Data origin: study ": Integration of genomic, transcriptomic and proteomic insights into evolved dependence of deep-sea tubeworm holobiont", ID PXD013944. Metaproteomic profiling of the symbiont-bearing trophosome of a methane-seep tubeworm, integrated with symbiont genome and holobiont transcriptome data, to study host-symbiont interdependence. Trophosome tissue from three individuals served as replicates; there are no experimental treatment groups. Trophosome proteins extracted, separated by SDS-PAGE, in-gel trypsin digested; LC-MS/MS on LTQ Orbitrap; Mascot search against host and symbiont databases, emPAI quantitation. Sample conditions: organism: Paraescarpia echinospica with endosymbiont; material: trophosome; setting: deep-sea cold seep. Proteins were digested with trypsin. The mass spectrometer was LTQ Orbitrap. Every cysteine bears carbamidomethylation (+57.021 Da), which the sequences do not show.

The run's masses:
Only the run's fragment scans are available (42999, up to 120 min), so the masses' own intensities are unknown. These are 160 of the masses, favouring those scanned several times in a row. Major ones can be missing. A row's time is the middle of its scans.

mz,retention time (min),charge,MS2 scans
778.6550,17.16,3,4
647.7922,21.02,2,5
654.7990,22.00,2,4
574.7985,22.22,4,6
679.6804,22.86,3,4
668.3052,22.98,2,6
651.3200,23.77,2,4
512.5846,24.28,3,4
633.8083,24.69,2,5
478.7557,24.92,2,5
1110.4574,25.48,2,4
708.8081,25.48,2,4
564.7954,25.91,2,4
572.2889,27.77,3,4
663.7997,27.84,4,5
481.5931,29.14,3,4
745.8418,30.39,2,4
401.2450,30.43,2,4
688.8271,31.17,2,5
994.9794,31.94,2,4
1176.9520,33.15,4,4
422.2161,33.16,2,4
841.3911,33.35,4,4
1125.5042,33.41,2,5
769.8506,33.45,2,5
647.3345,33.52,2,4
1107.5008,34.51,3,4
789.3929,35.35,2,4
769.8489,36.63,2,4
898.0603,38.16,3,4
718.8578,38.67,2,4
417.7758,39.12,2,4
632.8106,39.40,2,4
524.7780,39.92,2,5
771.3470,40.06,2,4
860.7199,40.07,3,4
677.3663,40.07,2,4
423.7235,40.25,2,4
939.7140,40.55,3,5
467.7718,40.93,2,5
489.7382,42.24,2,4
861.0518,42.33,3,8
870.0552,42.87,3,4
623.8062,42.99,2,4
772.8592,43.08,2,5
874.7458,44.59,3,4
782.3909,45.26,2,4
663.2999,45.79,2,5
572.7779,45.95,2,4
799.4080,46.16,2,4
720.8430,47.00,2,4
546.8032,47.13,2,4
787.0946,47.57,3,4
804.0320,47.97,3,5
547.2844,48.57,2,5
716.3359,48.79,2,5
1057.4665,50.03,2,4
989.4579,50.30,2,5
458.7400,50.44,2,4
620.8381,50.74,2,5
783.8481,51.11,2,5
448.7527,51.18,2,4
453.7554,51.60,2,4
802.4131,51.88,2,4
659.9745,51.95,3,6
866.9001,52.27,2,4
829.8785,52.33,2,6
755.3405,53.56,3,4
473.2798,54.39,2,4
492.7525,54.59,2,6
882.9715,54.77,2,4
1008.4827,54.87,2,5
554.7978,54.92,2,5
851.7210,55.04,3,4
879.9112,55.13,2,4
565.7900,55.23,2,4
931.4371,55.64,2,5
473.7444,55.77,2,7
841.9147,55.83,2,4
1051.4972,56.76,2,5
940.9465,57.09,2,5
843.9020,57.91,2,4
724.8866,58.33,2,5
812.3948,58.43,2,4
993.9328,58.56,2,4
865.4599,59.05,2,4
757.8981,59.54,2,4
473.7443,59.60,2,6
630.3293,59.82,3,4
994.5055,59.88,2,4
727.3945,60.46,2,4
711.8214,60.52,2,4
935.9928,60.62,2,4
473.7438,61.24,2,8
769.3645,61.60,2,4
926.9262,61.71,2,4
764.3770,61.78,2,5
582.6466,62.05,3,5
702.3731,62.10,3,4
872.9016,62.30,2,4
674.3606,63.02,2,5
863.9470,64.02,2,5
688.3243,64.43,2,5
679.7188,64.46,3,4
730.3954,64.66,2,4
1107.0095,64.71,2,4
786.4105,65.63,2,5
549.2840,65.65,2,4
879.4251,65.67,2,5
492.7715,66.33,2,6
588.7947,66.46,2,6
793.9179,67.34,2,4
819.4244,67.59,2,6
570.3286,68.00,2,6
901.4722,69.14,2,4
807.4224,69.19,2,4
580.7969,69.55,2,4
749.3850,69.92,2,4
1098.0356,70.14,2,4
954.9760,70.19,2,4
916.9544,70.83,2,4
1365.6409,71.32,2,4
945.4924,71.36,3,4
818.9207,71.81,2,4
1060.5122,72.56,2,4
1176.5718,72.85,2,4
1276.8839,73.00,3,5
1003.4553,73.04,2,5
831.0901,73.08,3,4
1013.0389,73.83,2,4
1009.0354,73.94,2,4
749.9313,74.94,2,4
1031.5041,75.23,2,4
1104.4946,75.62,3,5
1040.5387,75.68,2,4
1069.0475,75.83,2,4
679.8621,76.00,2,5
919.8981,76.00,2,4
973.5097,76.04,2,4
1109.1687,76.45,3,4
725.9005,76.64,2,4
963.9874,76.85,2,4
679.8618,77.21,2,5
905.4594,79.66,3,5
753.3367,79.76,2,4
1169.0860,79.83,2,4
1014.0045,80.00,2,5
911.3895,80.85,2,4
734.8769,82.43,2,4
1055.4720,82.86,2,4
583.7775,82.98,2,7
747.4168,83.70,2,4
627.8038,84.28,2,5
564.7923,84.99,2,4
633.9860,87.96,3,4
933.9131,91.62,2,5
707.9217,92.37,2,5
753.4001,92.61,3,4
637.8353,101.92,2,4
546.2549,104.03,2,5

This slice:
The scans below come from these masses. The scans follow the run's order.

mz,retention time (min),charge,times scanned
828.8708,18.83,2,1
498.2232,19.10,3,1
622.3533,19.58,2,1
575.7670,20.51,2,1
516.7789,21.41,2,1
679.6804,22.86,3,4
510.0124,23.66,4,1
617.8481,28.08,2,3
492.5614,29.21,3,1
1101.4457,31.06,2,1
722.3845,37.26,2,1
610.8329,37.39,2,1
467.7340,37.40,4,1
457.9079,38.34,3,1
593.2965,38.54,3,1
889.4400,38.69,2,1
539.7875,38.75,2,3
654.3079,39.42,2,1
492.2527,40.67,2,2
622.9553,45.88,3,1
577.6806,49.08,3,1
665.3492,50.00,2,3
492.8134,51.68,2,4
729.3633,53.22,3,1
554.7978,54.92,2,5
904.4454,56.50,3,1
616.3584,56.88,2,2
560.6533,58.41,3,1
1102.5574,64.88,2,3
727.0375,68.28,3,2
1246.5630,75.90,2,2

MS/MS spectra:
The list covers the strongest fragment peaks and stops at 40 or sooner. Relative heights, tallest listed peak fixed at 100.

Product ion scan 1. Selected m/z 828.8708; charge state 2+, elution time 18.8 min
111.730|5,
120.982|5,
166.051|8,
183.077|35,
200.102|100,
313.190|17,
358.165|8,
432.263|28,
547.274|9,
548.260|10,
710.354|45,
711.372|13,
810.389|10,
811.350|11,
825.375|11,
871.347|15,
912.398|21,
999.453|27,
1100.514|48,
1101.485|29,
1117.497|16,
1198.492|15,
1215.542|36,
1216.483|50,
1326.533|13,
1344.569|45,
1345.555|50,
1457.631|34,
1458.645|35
Ion assignments: 432.263 y3 | 547.274 y4 | 710.354 y5 | 825.375 y6 | 912.398 y7 | 999.453 y8 | 1100.514 y9 | 1215.542 y10 | 1344.569 y11 | 1457.631 y12 | 200.102 b2 | 313.190 b3 | 1198.492 y10-NH3 | 1326.533 y11-H2O | 183.077 b2-NH3 | 358.165 internal IED | 1458.645 y12 13C
Top candidate: AQIEDTSSDYDREK (0.99)

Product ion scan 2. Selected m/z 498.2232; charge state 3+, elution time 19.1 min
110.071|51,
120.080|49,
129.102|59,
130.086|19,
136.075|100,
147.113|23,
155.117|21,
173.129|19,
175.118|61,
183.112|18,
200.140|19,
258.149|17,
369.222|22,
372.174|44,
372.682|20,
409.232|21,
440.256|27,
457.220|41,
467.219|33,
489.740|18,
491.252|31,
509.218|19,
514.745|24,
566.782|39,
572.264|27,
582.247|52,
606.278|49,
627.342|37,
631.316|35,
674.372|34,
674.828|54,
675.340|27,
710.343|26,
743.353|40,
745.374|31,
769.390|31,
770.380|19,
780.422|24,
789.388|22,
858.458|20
Ion assignments: 175.118 y1 | 491.252 y5 | 606.278 y6 | 743.353 y7 | 372.174 y7^2 | 457.220 y9^2 | 514.745 y10^2 | 572.264 y11^2 | 110.071 H immonium
Top candidate: M[Oxidation]SIDDGIHDTAGSR via the M+2 peak (0.99)

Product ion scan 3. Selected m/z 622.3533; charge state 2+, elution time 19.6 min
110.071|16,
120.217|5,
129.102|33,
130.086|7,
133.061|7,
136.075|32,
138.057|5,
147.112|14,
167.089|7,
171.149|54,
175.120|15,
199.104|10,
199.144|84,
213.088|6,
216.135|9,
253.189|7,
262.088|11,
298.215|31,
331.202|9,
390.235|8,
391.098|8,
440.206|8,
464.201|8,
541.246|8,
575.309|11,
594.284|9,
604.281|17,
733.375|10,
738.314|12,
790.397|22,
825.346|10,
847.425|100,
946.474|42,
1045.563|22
Ion assignments: 147.112 y1 | 390.235 y4 | 575.309 y7 | 733.375 y9 | 790.397 y10 | 847.425 y11 | 1045.563 y13 | 199.144 b2 | 298.215 b3 | 129.102 y1-H2O | 130.086 y1-NH3 | 171.149 a2
Top candidate: VVVVGGGTGGATAAK (0.99)

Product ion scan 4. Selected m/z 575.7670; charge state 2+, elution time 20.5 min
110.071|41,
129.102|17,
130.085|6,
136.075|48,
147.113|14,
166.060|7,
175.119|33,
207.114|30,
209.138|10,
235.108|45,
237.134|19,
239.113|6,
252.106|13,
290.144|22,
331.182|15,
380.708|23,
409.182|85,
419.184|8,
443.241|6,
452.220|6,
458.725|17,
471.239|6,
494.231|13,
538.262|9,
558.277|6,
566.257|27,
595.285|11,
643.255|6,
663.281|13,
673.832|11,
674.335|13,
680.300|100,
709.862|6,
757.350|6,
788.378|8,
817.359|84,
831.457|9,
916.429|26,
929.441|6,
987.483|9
Ion assignments: 175.119 y1 | 290.144 y2 | 419.184 y3 | 566.257 y4 | 680.300 y5 | 817.359 y6 | 409.182 y6^2 | 916.429 y7 | 494.231 y8^2 | 235.108 b2 | 471.239 b4 | 663.281 y5-NH3 | 207.114 a2 | 443.241 a4 | 209.138 internal VH-CO | 237.134 internal VH | 110.071 H immonium | 136.075 Y immonium
Top candidate: YAVHNFEDR (0.99)

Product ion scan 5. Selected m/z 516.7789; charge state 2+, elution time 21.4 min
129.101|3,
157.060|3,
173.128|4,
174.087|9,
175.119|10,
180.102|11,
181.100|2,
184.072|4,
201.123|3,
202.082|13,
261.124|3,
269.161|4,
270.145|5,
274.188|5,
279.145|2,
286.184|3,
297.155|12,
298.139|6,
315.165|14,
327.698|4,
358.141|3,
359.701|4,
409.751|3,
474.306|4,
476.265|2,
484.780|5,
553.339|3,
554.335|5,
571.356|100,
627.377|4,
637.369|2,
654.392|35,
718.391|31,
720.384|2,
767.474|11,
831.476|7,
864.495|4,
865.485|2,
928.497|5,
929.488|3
Ion assignments: 175.119 y1 | 274.188 y2 | 474.306 y4 | 571.356 y5 | 286.184 y5^2 | 718.391 y6 | 359.701 y6^2 | 831.476 y7 | 202.082 b2 | 315.165 b3 | 553.339 y5-H2O | 554.335 y5-NH3 | 654.392 y6-CH4SO | 327.698 y6-CH4SO^2 | 767.474 y7-CH4SO | 184.072 b2-H2O | 297.155 b3-H2O | 298.139 b3-NH3 | 174.087 a2 | 484.780 p-CH4SO^2 | 173.128 internal SI-CO | 201.123 internal SI
Top candidate: NSIM[Oxidation]PTVVR (0.99)

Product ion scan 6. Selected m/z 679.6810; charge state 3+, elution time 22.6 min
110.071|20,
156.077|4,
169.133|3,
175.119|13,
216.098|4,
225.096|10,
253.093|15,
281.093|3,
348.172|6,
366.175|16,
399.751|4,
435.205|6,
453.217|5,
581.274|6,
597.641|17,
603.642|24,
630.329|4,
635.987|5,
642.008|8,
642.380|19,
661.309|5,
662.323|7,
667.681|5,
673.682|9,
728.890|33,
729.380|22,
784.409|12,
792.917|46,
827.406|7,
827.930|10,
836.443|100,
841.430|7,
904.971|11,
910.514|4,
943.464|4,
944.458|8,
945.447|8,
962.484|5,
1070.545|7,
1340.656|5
Ion assignments: 175.119 y1 | 399.751 y7^2 | 728.890 y13^2 | 792.917 y14^2 | 836.443 y15^2 | 904.971 y16^2 | 962.484 y17^2 | 366.175 b3 | 453.217 b4 | 581.274 b5 | 910.514 y8-NH3 | 1070.545 y9-NH3 | 1340.656 y12-NH3 | 784.409 y14-NH3^2 | 827.930 y15-NH3^2 | 348.172 b3-H2O | 435.205 b4-H2O | 662.323 b6-H2O | 673.682 p-H2O^3 | 216.098 internal SQ | 253.093 internal DH | 110.071 H immonium
Top candidate: IDHSQVGNVCERPTVVAR (0.90)

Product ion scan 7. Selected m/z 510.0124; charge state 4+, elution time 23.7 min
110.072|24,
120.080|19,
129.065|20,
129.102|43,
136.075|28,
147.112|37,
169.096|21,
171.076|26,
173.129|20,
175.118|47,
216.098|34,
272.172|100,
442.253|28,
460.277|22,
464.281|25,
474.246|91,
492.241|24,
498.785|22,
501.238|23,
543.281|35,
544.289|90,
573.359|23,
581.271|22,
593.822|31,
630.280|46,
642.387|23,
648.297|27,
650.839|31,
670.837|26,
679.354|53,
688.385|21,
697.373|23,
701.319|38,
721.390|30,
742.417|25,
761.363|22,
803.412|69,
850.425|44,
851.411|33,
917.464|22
Ion assignments: 175.118 y1 | 642.387 y6 | 464.281 y8^2 | 544.289 y9^2 | 593.822 y10^2 | 650.839 y11^2 | 679.354 y12^2 | 581.271 b5 | 851.411 b8 | 670.837 y12-NH3^2 | 110.072 H immonium
Top candidate: IDHSQVGNVCERPTVVAR (0.90)

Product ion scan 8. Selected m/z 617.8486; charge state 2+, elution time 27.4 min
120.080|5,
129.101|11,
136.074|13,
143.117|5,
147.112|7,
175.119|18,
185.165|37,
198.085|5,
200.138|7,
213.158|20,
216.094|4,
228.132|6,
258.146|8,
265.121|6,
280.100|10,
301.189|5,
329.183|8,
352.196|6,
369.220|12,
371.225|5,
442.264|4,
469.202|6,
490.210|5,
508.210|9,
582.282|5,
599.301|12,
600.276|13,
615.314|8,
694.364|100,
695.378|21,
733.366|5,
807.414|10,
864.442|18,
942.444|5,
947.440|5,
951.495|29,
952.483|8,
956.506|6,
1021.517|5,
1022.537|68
Ion assignments: 175.119 y1 | 369.220 y3 | 694.364 y6 | 951.495 y9 | 1022.537 y10 | 213.158 b2 | 371.225 b4 | 352.196 y3-NH3 | 185.165 a2
Top candidate: LVASGIPNNPPR (0.99)

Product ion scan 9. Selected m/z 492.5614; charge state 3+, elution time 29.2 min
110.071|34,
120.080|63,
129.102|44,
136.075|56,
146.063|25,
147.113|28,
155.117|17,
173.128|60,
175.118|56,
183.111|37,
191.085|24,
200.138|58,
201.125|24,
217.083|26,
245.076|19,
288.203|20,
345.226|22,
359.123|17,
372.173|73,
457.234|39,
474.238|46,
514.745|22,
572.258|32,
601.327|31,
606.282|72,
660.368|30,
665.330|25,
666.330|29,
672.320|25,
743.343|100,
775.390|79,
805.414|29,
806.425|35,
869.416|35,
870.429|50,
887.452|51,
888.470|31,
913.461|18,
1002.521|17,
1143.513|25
Ion assignments: 175.118 y1 | 606.282 y6 | 743.343 y7 | 372.173 y7^2 | 913.461 y9 | 457.234 y9^2 | 514.745 y10^2 | 1143.513 y11 | 572.258 y11^2 | 672.320 y13^2 | 474.238 y5-NH3 | 191.085 a2 | 110.071 H immonium
Top candidate: MSIDDGIHDTAGSR via the M+1 peak (0.99)

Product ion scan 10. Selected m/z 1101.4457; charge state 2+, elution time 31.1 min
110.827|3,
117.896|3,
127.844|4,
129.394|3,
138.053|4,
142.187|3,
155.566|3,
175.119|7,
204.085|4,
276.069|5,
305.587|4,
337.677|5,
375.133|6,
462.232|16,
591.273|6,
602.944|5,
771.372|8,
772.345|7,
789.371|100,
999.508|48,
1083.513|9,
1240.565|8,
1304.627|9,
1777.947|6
Ion assignments: 175.119 y1 | 462.232 y4 | 591.273 y5 | 789.371 y7 | 999.508 y9 | 1304.627 y12 | 375.133 b3 | 771.372 y7-H2O | 772.345 y7-NH3
Top candidate: VCDCTM[Oxidation]DGM[Oxidation]TPIPTEGTER (0.90)

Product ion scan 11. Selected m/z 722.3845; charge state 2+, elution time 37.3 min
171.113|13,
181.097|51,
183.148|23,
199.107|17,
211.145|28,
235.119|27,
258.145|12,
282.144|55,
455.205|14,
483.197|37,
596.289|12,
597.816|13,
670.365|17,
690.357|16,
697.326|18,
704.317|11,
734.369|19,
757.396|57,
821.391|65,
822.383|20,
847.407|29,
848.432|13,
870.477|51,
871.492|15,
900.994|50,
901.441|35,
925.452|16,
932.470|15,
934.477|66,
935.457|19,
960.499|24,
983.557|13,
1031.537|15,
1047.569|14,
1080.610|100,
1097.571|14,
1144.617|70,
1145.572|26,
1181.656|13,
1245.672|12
Ion assignments: 734.369 y7 | 821.391 y8 | 934.477 y9 | 1047.569 y10 | 1144.617 y11 | 1245.672 y12 | 199.107 b2 | 670.365 y7-CH4SO | 757.396 y8-CH4SO | 870.477 y9-CH4SO | 181.097 b2-H2O | 282.144 b3-H2O | 171.113 a2 | 258.145 internal ISG
Top candidate: PTTPIISGGM[Oxidation]NALR (0.90)

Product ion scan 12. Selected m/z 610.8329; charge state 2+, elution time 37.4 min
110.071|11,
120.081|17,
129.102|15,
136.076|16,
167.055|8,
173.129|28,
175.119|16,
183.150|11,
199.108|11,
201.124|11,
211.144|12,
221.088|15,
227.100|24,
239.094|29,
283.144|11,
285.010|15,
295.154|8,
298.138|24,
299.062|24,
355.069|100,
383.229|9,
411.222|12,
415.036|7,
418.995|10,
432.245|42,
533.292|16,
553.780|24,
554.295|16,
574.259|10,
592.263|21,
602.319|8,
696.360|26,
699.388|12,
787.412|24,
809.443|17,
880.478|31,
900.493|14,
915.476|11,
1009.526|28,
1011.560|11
Ion assignments: 432.245 y4 | 533.292 y5 | 696.360 y6 | 809.443 y7 | 880.478 y8 | 1009.526 y9 | 553.780 y10^2 | 211.144 b2 | 411.222 b4 | 129.102 y1-H2O | 183.150 a2 | 383.229 a4 | 298.138 internal PEA | 136.076 Y immonium
Top candidate: LPEAIYTPSTK via the M+1 peak (0.99)

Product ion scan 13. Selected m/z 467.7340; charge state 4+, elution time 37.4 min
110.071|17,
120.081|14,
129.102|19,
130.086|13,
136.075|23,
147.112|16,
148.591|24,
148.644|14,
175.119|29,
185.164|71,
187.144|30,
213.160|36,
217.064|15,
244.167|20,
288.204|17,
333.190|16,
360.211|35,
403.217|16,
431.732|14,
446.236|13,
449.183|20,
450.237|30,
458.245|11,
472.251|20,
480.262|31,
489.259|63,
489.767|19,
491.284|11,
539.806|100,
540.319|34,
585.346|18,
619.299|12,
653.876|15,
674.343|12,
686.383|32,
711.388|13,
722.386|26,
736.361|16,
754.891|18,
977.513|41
Ion assignments: 175.119 y1 | 333.190 y3 | 491.284 y8^2 | 539.806 y9^2 | 360.211 y9^3 | 653.876 y11^2 | 711.388 y12^2 | 754.891 y13^2 | 110.071 H immonium
Top candidate: M[Oxidation]NPSDLDPLREHLASR via the M+1 peak (0.90)

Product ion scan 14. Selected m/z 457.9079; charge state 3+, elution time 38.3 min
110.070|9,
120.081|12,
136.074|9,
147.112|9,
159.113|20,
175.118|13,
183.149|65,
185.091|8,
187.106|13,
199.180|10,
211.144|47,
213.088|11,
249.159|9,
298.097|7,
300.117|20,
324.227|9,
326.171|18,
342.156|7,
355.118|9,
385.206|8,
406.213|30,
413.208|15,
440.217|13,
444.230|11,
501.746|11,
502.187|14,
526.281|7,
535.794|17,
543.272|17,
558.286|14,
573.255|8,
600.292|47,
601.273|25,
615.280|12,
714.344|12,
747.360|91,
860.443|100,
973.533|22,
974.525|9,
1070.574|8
Ion assignments: 147.112 y1 | 406.213 y3 | 543.272 y4 | 600.292 y5 | 747.360 y6 | 860.443 y7 | 973.533 y8 | 1070.574 y9 | 535.794 y9^2 | 187.106 b2 | 159.113 a2 | 183.149 internal PI-CO | 185.091 internal DP-CO | 211.144 internal PI | 213.088 internal DP | 298.097 internal HC | 300.117 internal SDP | 324.227 internal PII | 326.171 internal DPI | 342.156 internal FGH | 355.118 internal GHC | 502.187 internal FGHC | 110.070 H immonium | 120.081 F immonium
Top candidate: VSDPIIFGHCVK (0.99)

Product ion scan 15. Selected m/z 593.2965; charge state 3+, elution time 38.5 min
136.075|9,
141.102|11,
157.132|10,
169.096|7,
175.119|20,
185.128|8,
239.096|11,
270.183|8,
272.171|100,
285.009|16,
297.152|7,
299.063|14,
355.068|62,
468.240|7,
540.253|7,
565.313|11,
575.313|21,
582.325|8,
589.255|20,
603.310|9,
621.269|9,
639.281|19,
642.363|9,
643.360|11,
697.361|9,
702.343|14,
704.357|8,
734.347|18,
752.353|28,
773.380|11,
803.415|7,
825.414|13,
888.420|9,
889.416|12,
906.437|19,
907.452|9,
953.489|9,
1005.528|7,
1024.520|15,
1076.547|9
Ion assignments: 175.119 y1 | 272.171 y2 | 589.255 y5 | 702.343 y6 | 773.380 y7 | 639.281 b6 | 752.353 b7 | 906.437 b9 | 1076.547 b11 | 621.269 b6-H2O | 734.347 b7-H2O | 888.420 b9-H2O | 157.132 internal AL-CO | 185.128 internal AL
Top candidate: EETAHALPGVALDSDPR (0.99)

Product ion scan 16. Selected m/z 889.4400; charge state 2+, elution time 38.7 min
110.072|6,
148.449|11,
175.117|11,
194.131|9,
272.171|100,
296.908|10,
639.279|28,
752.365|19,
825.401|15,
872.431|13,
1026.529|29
The same neutral mass as scan 15, at another charge and at about the same time. Shared peaks include that scan's b6, b7, y1 and y2.
Ion assignments: 175.117 y1 | 272.171 y2 | 872.431 y8 | 1026.529 y10 | 639.279 b6 | 752.365 b7 | 110.072 H immonium
Top candidate: EETAHALPGVALDSDPR (0.90)

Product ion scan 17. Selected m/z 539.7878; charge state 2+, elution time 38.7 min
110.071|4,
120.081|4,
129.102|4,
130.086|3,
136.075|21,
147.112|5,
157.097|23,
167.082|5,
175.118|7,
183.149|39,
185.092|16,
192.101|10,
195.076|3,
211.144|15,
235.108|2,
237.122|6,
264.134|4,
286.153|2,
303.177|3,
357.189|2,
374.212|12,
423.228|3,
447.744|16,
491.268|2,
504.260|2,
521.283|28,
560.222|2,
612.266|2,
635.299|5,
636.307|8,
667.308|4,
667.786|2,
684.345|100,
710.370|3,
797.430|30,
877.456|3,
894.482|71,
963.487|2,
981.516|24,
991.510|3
Ion assignments: 175.118 y1 | 303.177 y2 | 374.212 y3 | 521.283 y4 | 684.345 y5 | 797.430 y6 | 894.482 y7 | 447.744 y7^2 | 981.516 y8 | 185.092 b2 | 286.153 y2-NH3 | 357.189 y3-NH3 | 504.260 y4-NH3 | 877.456 y7-NH3 | 167.082 b2-H2O | 264.134 b3-H2O | 157.097 a2 | 183.149 internal PI-CO | 211.144 internal PI | 120.081 F immonium | 136.075 Y immonium
Top candidate: PSPIYFAQR (0.99)

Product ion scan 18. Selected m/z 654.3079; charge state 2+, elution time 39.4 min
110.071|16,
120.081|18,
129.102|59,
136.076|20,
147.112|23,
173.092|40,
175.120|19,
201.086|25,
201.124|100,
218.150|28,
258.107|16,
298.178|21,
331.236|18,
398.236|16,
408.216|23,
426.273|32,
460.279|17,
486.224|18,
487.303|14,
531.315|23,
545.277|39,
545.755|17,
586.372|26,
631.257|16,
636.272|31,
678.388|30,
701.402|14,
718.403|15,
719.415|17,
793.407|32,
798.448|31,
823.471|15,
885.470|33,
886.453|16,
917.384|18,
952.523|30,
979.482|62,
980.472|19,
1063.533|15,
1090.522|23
Ion assignments: 147.112 y1 | 218.150 y2 | 331.236 y3 | 460.279 y4 | 531.315 y5 | 678.388 y6 | 793.407 y7 | 979.482 y9 | 201.086 b2 | 129.102 y1-H2O | 201.124 y2-NH3 | 1090.522 y10-NH3 | 545.755 y10-NH3^2 | 173.092 a2 | 120.081 F immonium
Top candidate: AEQGEDFAELAK (0.99)

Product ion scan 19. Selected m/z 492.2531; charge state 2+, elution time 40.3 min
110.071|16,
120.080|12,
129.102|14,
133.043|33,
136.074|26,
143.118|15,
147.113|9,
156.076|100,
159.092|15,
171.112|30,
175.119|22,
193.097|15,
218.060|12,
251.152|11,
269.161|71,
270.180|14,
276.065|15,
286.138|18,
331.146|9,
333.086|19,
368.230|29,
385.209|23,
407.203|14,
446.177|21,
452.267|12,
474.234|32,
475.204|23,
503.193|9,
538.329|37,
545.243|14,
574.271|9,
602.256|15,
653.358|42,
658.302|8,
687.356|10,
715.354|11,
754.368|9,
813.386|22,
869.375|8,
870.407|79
Ion assignments: 156.076 y1 | 269.161 y2 | 368.230 y3 | 538.329 y5 | 653.358 y6 | 813.386 y7 | 407.203 y7^2 | 870.407 y8 | 171.112 b2 | 331.146 b3 | 446.177 b4 | 503.193 b5 | 715.354 b7 | 251.152 y2-H2O | 143.118 a2 | 218.060 internal GC | 270.180 internal GLV | 276.065 internal CD | 286.138 internal DGL | 333.086 internal GCD | 385.209 internal DGLV | 110.071 H immonium | 133.043 C(cam) immonium
Top candidate: LGCDGLVIH (0.99)

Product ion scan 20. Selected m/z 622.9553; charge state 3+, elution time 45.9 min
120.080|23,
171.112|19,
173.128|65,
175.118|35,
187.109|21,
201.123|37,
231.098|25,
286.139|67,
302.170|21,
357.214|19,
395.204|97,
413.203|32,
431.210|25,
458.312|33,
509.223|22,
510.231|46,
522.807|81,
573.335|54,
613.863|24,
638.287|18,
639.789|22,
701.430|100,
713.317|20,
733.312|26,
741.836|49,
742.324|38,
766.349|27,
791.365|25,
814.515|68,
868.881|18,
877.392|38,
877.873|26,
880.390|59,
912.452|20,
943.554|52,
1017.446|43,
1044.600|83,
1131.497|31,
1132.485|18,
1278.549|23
Ion assignments: 175.118 y1 | 395.204 y3 | 510.231 y4 | 638.287 y5 | 766.349 y6 | 880.390 y7 | 1017.446 y8 | 509.223 y8^2 | 1131.497 y9 | 1278.549 y10 | 639.789 y10^2 | 713.317 y11^2 | 741.836 y12^2 | 791.365 y13^2 | 877.392 y15^2 | 171.112 b2 | 286.139 b3 | 733.312 y12-NH3^2 | 868.881 y15-NH3^2 | 120.080 F immonium
Top candidate: IGDVGFFNHNQQN[Deamidated]GYR (0.99)

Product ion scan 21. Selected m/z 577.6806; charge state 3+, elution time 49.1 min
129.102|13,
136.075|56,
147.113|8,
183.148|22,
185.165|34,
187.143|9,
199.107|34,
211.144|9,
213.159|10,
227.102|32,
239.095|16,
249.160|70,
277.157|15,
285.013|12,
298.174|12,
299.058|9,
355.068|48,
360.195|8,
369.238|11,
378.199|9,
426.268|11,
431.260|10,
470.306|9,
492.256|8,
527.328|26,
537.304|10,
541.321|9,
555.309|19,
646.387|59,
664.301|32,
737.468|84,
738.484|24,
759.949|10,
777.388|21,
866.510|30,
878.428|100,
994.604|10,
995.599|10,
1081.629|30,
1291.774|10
Ion assignments: 470.306 y4 | 527.328 y5 | 737.468 y7 | 369.238 y7^2 | 866.510 y8 | 994.604 y9 | 1081.629 y10 | 541.321 y10^2 | 1291.774 y12 | 646.387 y12^2 | 213.159 b2 | 537.304 b10-NH3^2 | 185.165 a2 | 298.174 internal PIS | 426.268 internal PISK | 555.309 internal PISKE | 995.599 y9 13C
Top candidate: VLPEPISKEPLGPVVR via the M+1 peak (0.99)

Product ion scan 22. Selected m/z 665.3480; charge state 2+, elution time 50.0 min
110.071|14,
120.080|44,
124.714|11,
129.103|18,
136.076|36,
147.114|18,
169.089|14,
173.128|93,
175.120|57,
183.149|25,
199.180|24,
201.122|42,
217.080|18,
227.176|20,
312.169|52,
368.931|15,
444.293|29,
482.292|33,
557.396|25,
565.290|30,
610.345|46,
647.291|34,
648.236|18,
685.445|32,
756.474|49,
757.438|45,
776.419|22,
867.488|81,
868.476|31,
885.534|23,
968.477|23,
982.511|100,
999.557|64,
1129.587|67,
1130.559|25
Ion assignments: 175.120 y1 | 482.292 y4 | 610.345 y5 | 867.488 y8 | 982.511 y9 | 1129.587 y10 | 565.290 y10^2 | 201.122 b2 | 173.128 a2 | 110.071 H immonium | 120.080 F immonium
Top candidate: SLFDGSLQGIHR (0.99)

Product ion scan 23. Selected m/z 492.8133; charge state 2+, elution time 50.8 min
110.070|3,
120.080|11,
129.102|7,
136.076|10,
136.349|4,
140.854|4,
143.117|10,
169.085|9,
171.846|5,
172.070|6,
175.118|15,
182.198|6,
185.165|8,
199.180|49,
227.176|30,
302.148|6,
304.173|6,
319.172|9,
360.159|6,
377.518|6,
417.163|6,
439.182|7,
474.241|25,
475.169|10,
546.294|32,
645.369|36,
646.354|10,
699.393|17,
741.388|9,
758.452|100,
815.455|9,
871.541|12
Ion assignments: 175.118 y1 | 319.172 y3 | 546.294 y5 | 645.369 y6 | 758.452 y7 | 871.541 y8 | 227.176 b2 | 302.148 y3-NH3 | 199.180 a2
Top candidate: IILVNLSGR (0.99)

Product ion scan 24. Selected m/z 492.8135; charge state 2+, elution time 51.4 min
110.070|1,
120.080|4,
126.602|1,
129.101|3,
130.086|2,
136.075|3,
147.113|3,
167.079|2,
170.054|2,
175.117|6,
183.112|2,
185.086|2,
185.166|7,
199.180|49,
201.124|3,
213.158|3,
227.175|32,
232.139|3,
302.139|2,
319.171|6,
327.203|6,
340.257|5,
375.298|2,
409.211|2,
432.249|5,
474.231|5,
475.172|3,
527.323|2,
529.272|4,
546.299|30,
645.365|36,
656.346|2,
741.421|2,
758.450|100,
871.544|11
Same precursor as scan 23. Shared peaks include that scan's b2, y1, y3, y5, y6, y7 and y8.
Ion assignments: 175.117 y1 | 232.139 y2 | 319.171 y3 | 432.249 y4 | 546.299 y5 | 645.365 y6 | 758.450 y7 | 871.544 y8 | 227.175 b2 | 340.257 b3 | 529.272 y5-NH3 | 741.421 y7-NH3 | 199.180 a2 | 183.112 internal LS-H2O | 185.166 internal LV-CO | 201.124 internal LS | 213.158 internal LV | 327.203 internal LVN
Top candidate: IILVNLSGR (0.99)

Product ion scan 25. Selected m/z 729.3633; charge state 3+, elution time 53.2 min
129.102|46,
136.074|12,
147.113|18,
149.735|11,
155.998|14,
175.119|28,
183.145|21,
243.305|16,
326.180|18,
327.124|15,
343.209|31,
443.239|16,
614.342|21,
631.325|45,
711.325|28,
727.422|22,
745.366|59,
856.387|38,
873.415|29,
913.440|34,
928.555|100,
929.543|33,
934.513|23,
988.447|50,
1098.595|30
Ion assignments: 175.119 y1 | 343.209 y3 | 631.325 y6 | 745.366 y7 | 873.415 y8 | 988.447 y9 | 614.342 b6 | 727.422 b7 | 1098.595 b12 | 326.180 y3-NH3 | 856.387 y8-NH3 | 913.440 b19-NH3^2
Top candidate: KTLAEALADAGGVDQNSSNPAR via the M+1 peak (0.90)

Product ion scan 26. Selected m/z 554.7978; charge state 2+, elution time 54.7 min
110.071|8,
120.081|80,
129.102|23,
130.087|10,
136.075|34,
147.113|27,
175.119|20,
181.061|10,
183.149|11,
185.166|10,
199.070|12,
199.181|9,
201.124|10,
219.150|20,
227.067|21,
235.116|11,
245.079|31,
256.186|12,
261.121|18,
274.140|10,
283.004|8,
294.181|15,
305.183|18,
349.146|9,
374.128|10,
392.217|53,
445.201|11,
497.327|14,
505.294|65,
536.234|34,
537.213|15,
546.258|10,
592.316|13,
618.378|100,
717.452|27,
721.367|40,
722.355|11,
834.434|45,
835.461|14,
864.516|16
Ion assignments: 147.113 y1 | 305.183 y3 | 392.217 y4 | 505.294 y5 | 618.378 y6 | 717.452 y7 | 864.516 y8 | 245.079 b2 | 129.102 y1-H2O | 130.087 y1-NH3 | 227.067 b2-H2O | 374.128 b3-H2O | 201.124 internal LS | 120.081 F immonium
Top candidate: EDFVLLSGTK (0.99)

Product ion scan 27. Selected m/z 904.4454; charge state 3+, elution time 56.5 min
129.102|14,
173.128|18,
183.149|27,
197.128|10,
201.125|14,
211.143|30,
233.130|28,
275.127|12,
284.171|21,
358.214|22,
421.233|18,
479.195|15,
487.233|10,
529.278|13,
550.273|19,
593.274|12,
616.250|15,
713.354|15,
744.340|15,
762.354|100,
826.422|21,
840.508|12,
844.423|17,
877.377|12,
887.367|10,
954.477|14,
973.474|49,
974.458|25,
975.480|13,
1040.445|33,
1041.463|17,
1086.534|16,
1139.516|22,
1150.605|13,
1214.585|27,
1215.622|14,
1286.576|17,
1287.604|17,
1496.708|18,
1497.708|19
Ion assignments: 284.171 y2 | 421.233 y3 | 550.273 y4 | 762.354 y6 | 877.377 y7 | 1040.445 y8 | 1139.516 y9 | 1286.576 y10 | 1496.708 y12 | 129.102 y1-H2O | 744.340 y6-H2O | 358.214 internal PLF | 616.250 internal PDEHH | 1497.708 y12 13C
Top candidate: MIKPVGTDELQ[Deamidated]PLFVYDPDEHHK via the M+2 peak (0.65); or MIKPVGTDELQPLFVYDPDEHHK via the M+3 peak (0.25)
The extra dalton could be deamidation or an isotope peak.

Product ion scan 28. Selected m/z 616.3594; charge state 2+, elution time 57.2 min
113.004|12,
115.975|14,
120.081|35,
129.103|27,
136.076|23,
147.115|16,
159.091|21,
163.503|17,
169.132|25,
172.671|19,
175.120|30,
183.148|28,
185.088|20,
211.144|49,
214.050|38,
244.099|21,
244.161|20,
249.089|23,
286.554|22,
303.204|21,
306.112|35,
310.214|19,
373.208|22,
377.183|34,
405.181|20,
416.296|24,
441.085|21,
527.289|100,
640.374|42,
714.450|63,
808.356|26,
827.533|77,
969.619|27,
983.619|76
Ion assignments: 147.115 y1 | 303.204 y3 | 714.450 y8 | 827.533 y9 | 983.619 y11 | 249.089 b2 | 306.112 b3 | 405.181 b4 | 129.103 y1-H2O | 377.183 a4
Top candidate: TM[Oxidation]GVIGLGAIGVK (0.80)

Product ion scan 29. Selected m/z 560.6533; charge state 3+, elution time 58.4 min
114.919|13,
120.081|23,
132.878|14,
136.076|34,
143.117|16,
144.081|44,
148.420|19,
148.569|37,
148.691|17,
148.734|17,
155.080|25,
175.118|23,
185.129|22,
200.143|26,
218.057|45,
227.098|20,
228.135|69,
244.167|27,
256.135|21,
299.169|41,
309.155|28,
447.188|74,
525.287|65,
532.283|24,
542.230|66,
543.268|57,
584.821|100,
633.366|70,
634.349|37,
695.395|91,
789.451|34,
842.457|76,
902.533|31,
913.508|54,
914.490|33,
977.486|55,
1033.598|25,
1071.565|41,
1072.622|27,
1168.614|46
Ion assignments: 175.118 y1 | 525.287 y5 | 695.395 y7 | 842.457 y8 | 913.508 y9 | 1071.565 y11 | 1168.614 y12 | 584.821 y12^2 | 634.349 y13^2 | 228.135 b3 | 299.169 b4 | 200.143 a3 | 155.080 internal PG | 185.129 internal AL | 120.081 F immonium
Top candidate: AGVALVPGTAFGLGGHVR via the M+1 peak (0.99)

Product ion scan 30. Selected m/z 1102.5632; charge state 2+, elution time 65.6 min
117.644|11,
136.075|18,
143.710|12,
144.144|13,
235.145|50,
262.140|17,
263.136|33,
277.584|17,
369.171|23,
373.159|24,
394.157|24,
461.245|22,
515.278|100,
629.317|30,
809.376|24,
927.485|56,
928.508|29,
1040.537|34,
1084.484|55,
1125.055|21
Ion assignments: 262.140 y2 | 515.278 y5 | 629.317 y6 | 927.485 y9 | 263.136 b2 | 235.145 a2 | 369.171 internal PGVD | 394.157 internal YET | 136.075 Y immonium
Top candidate: VYETPAGM[Oxidation]LNAIGLQNPGVDK via the M+1 peak (0.90)

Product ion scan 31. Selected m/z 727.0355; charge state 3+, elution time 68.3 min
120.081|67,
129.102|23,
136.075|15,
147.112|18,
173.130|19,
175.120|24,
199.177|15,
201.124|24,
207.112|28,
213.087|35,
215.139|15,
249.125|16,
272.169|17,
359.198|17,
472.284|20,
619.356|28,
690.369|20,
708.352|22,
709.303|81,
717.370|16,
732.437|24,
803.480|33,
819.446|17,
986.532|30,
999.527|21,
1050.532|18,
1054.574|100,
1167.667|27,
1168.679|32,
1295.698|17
Ion assignments: 175.120 y1 | 272.169 y2 | 359.198 y3 | 472.284 y4 | 619.356 y5 | 732.437 y6 | 803.480 y7 | 1054.574 y10 | 1167.667 y11 | 1295.698 y12 | 201.124 b2 | 690.369 y13-NH3^2 | 173.130 a2 | 120.081 F immonium | 1168.679 y11 13C
Top candidate: ISFETGM[Oxidation]TQLGGHALFLSPR via the M+1 peak (0.80); or ISFETGM[Oxidation]TQ[Deamidated]LGGHALFLSPR (0.15)
The extra dalton could be deamidation or an isotope peak.

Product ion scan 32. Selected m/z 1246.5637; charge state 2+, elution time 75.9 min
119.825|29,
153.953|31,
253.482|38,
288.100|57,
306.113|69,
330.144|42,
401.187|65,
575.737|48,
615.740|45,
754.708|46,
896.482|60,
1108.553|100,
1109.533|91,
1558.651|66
Ion assignments: 896.482 y8 | 1108.553 y10 | 306.113 b3 | 288.100 b3-H2O | 401.187 b4-H2O
Top candidate: AM[Oxidation]SIISAEDNGYDPDDGTSYLLK via the M+1 peak (0.55)

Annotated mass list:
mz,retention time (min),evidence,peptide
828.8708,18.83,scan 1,AQIEDTSSDYDREK
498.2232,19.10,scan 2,M[Oxidation]SIDDGIHDTAGSR via the M+2 peak
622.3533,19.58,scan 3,VVVVGGGTGGATAAK
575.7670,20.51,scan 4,YAVHNFEDR
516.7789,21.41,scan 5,NSIM[Oxidation]PTVVR
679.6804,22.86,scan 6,IDHSQVGNVCERPTVVAR
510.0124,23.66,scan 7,IDHSQVGNVCERPTVVAR
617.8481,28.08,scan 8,LVASGIPNNPPR
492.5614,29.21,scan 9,MSIDDGIHDTAGSR via the M+1 peak
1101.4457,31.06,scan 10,VCDCTM[Oxidation]DGM[Oxidation]TPIPTEGTER
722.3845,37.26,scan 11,PTTPIISGGM[Oxidation]NALR
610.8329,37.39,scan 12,LPEAIYTPSTK via the M+1 peak
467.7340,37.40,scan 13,M[Oxidation]NPSDLDPLREHLASR via the M+1 peak
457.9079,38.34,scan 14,VSDPIIFGHCVK
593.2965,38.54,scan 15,EETAHALPGVALDSDPR
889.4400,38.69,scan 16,EETAHALPGVALDSDPR
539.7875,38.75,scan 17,PSPIYFAQR
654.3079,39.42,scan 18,AEQGEDFAELAK
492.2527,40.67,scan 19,LGCDGLVIH
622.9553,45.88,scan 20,IGDVGFFNHNQQN[Deamidated]GYR
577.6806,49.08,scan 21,VLPEPISKEPLGPVVR via the M+1 peak
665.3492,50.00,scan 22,SLFDGSLQGIHR
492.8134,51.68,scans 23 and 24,IILVNLSGR
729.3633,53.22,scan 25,KTLAEALADAGGVDQNSSNPAR via the M+1 peak
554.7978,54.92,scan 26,EDFVLLSGTK
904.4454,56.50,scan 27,MIKPVGTDELQ[Deamidated]PLFVYDPDEHHK via the M+2 peak (uncertain)
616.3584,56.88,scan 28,TM[Oxidation]GVIGLGAIGVK (uncertain)
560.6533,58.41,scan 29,AGVALVPGTAFGLGGHVR via the M+1 peak
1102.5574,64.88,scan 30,VYETPAGM[Oxidation]LNAIGLQNPGVDK via the M+1 peak
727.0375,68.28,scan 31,ISFETGM[Oxidation]TQLGGHALFLSPR via the M+1 peak (uncertain)
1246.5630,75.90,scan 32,AM[Oxidation]SIISAEDNGYDPDDGTSYLLK via the M+1 peak (uncertain)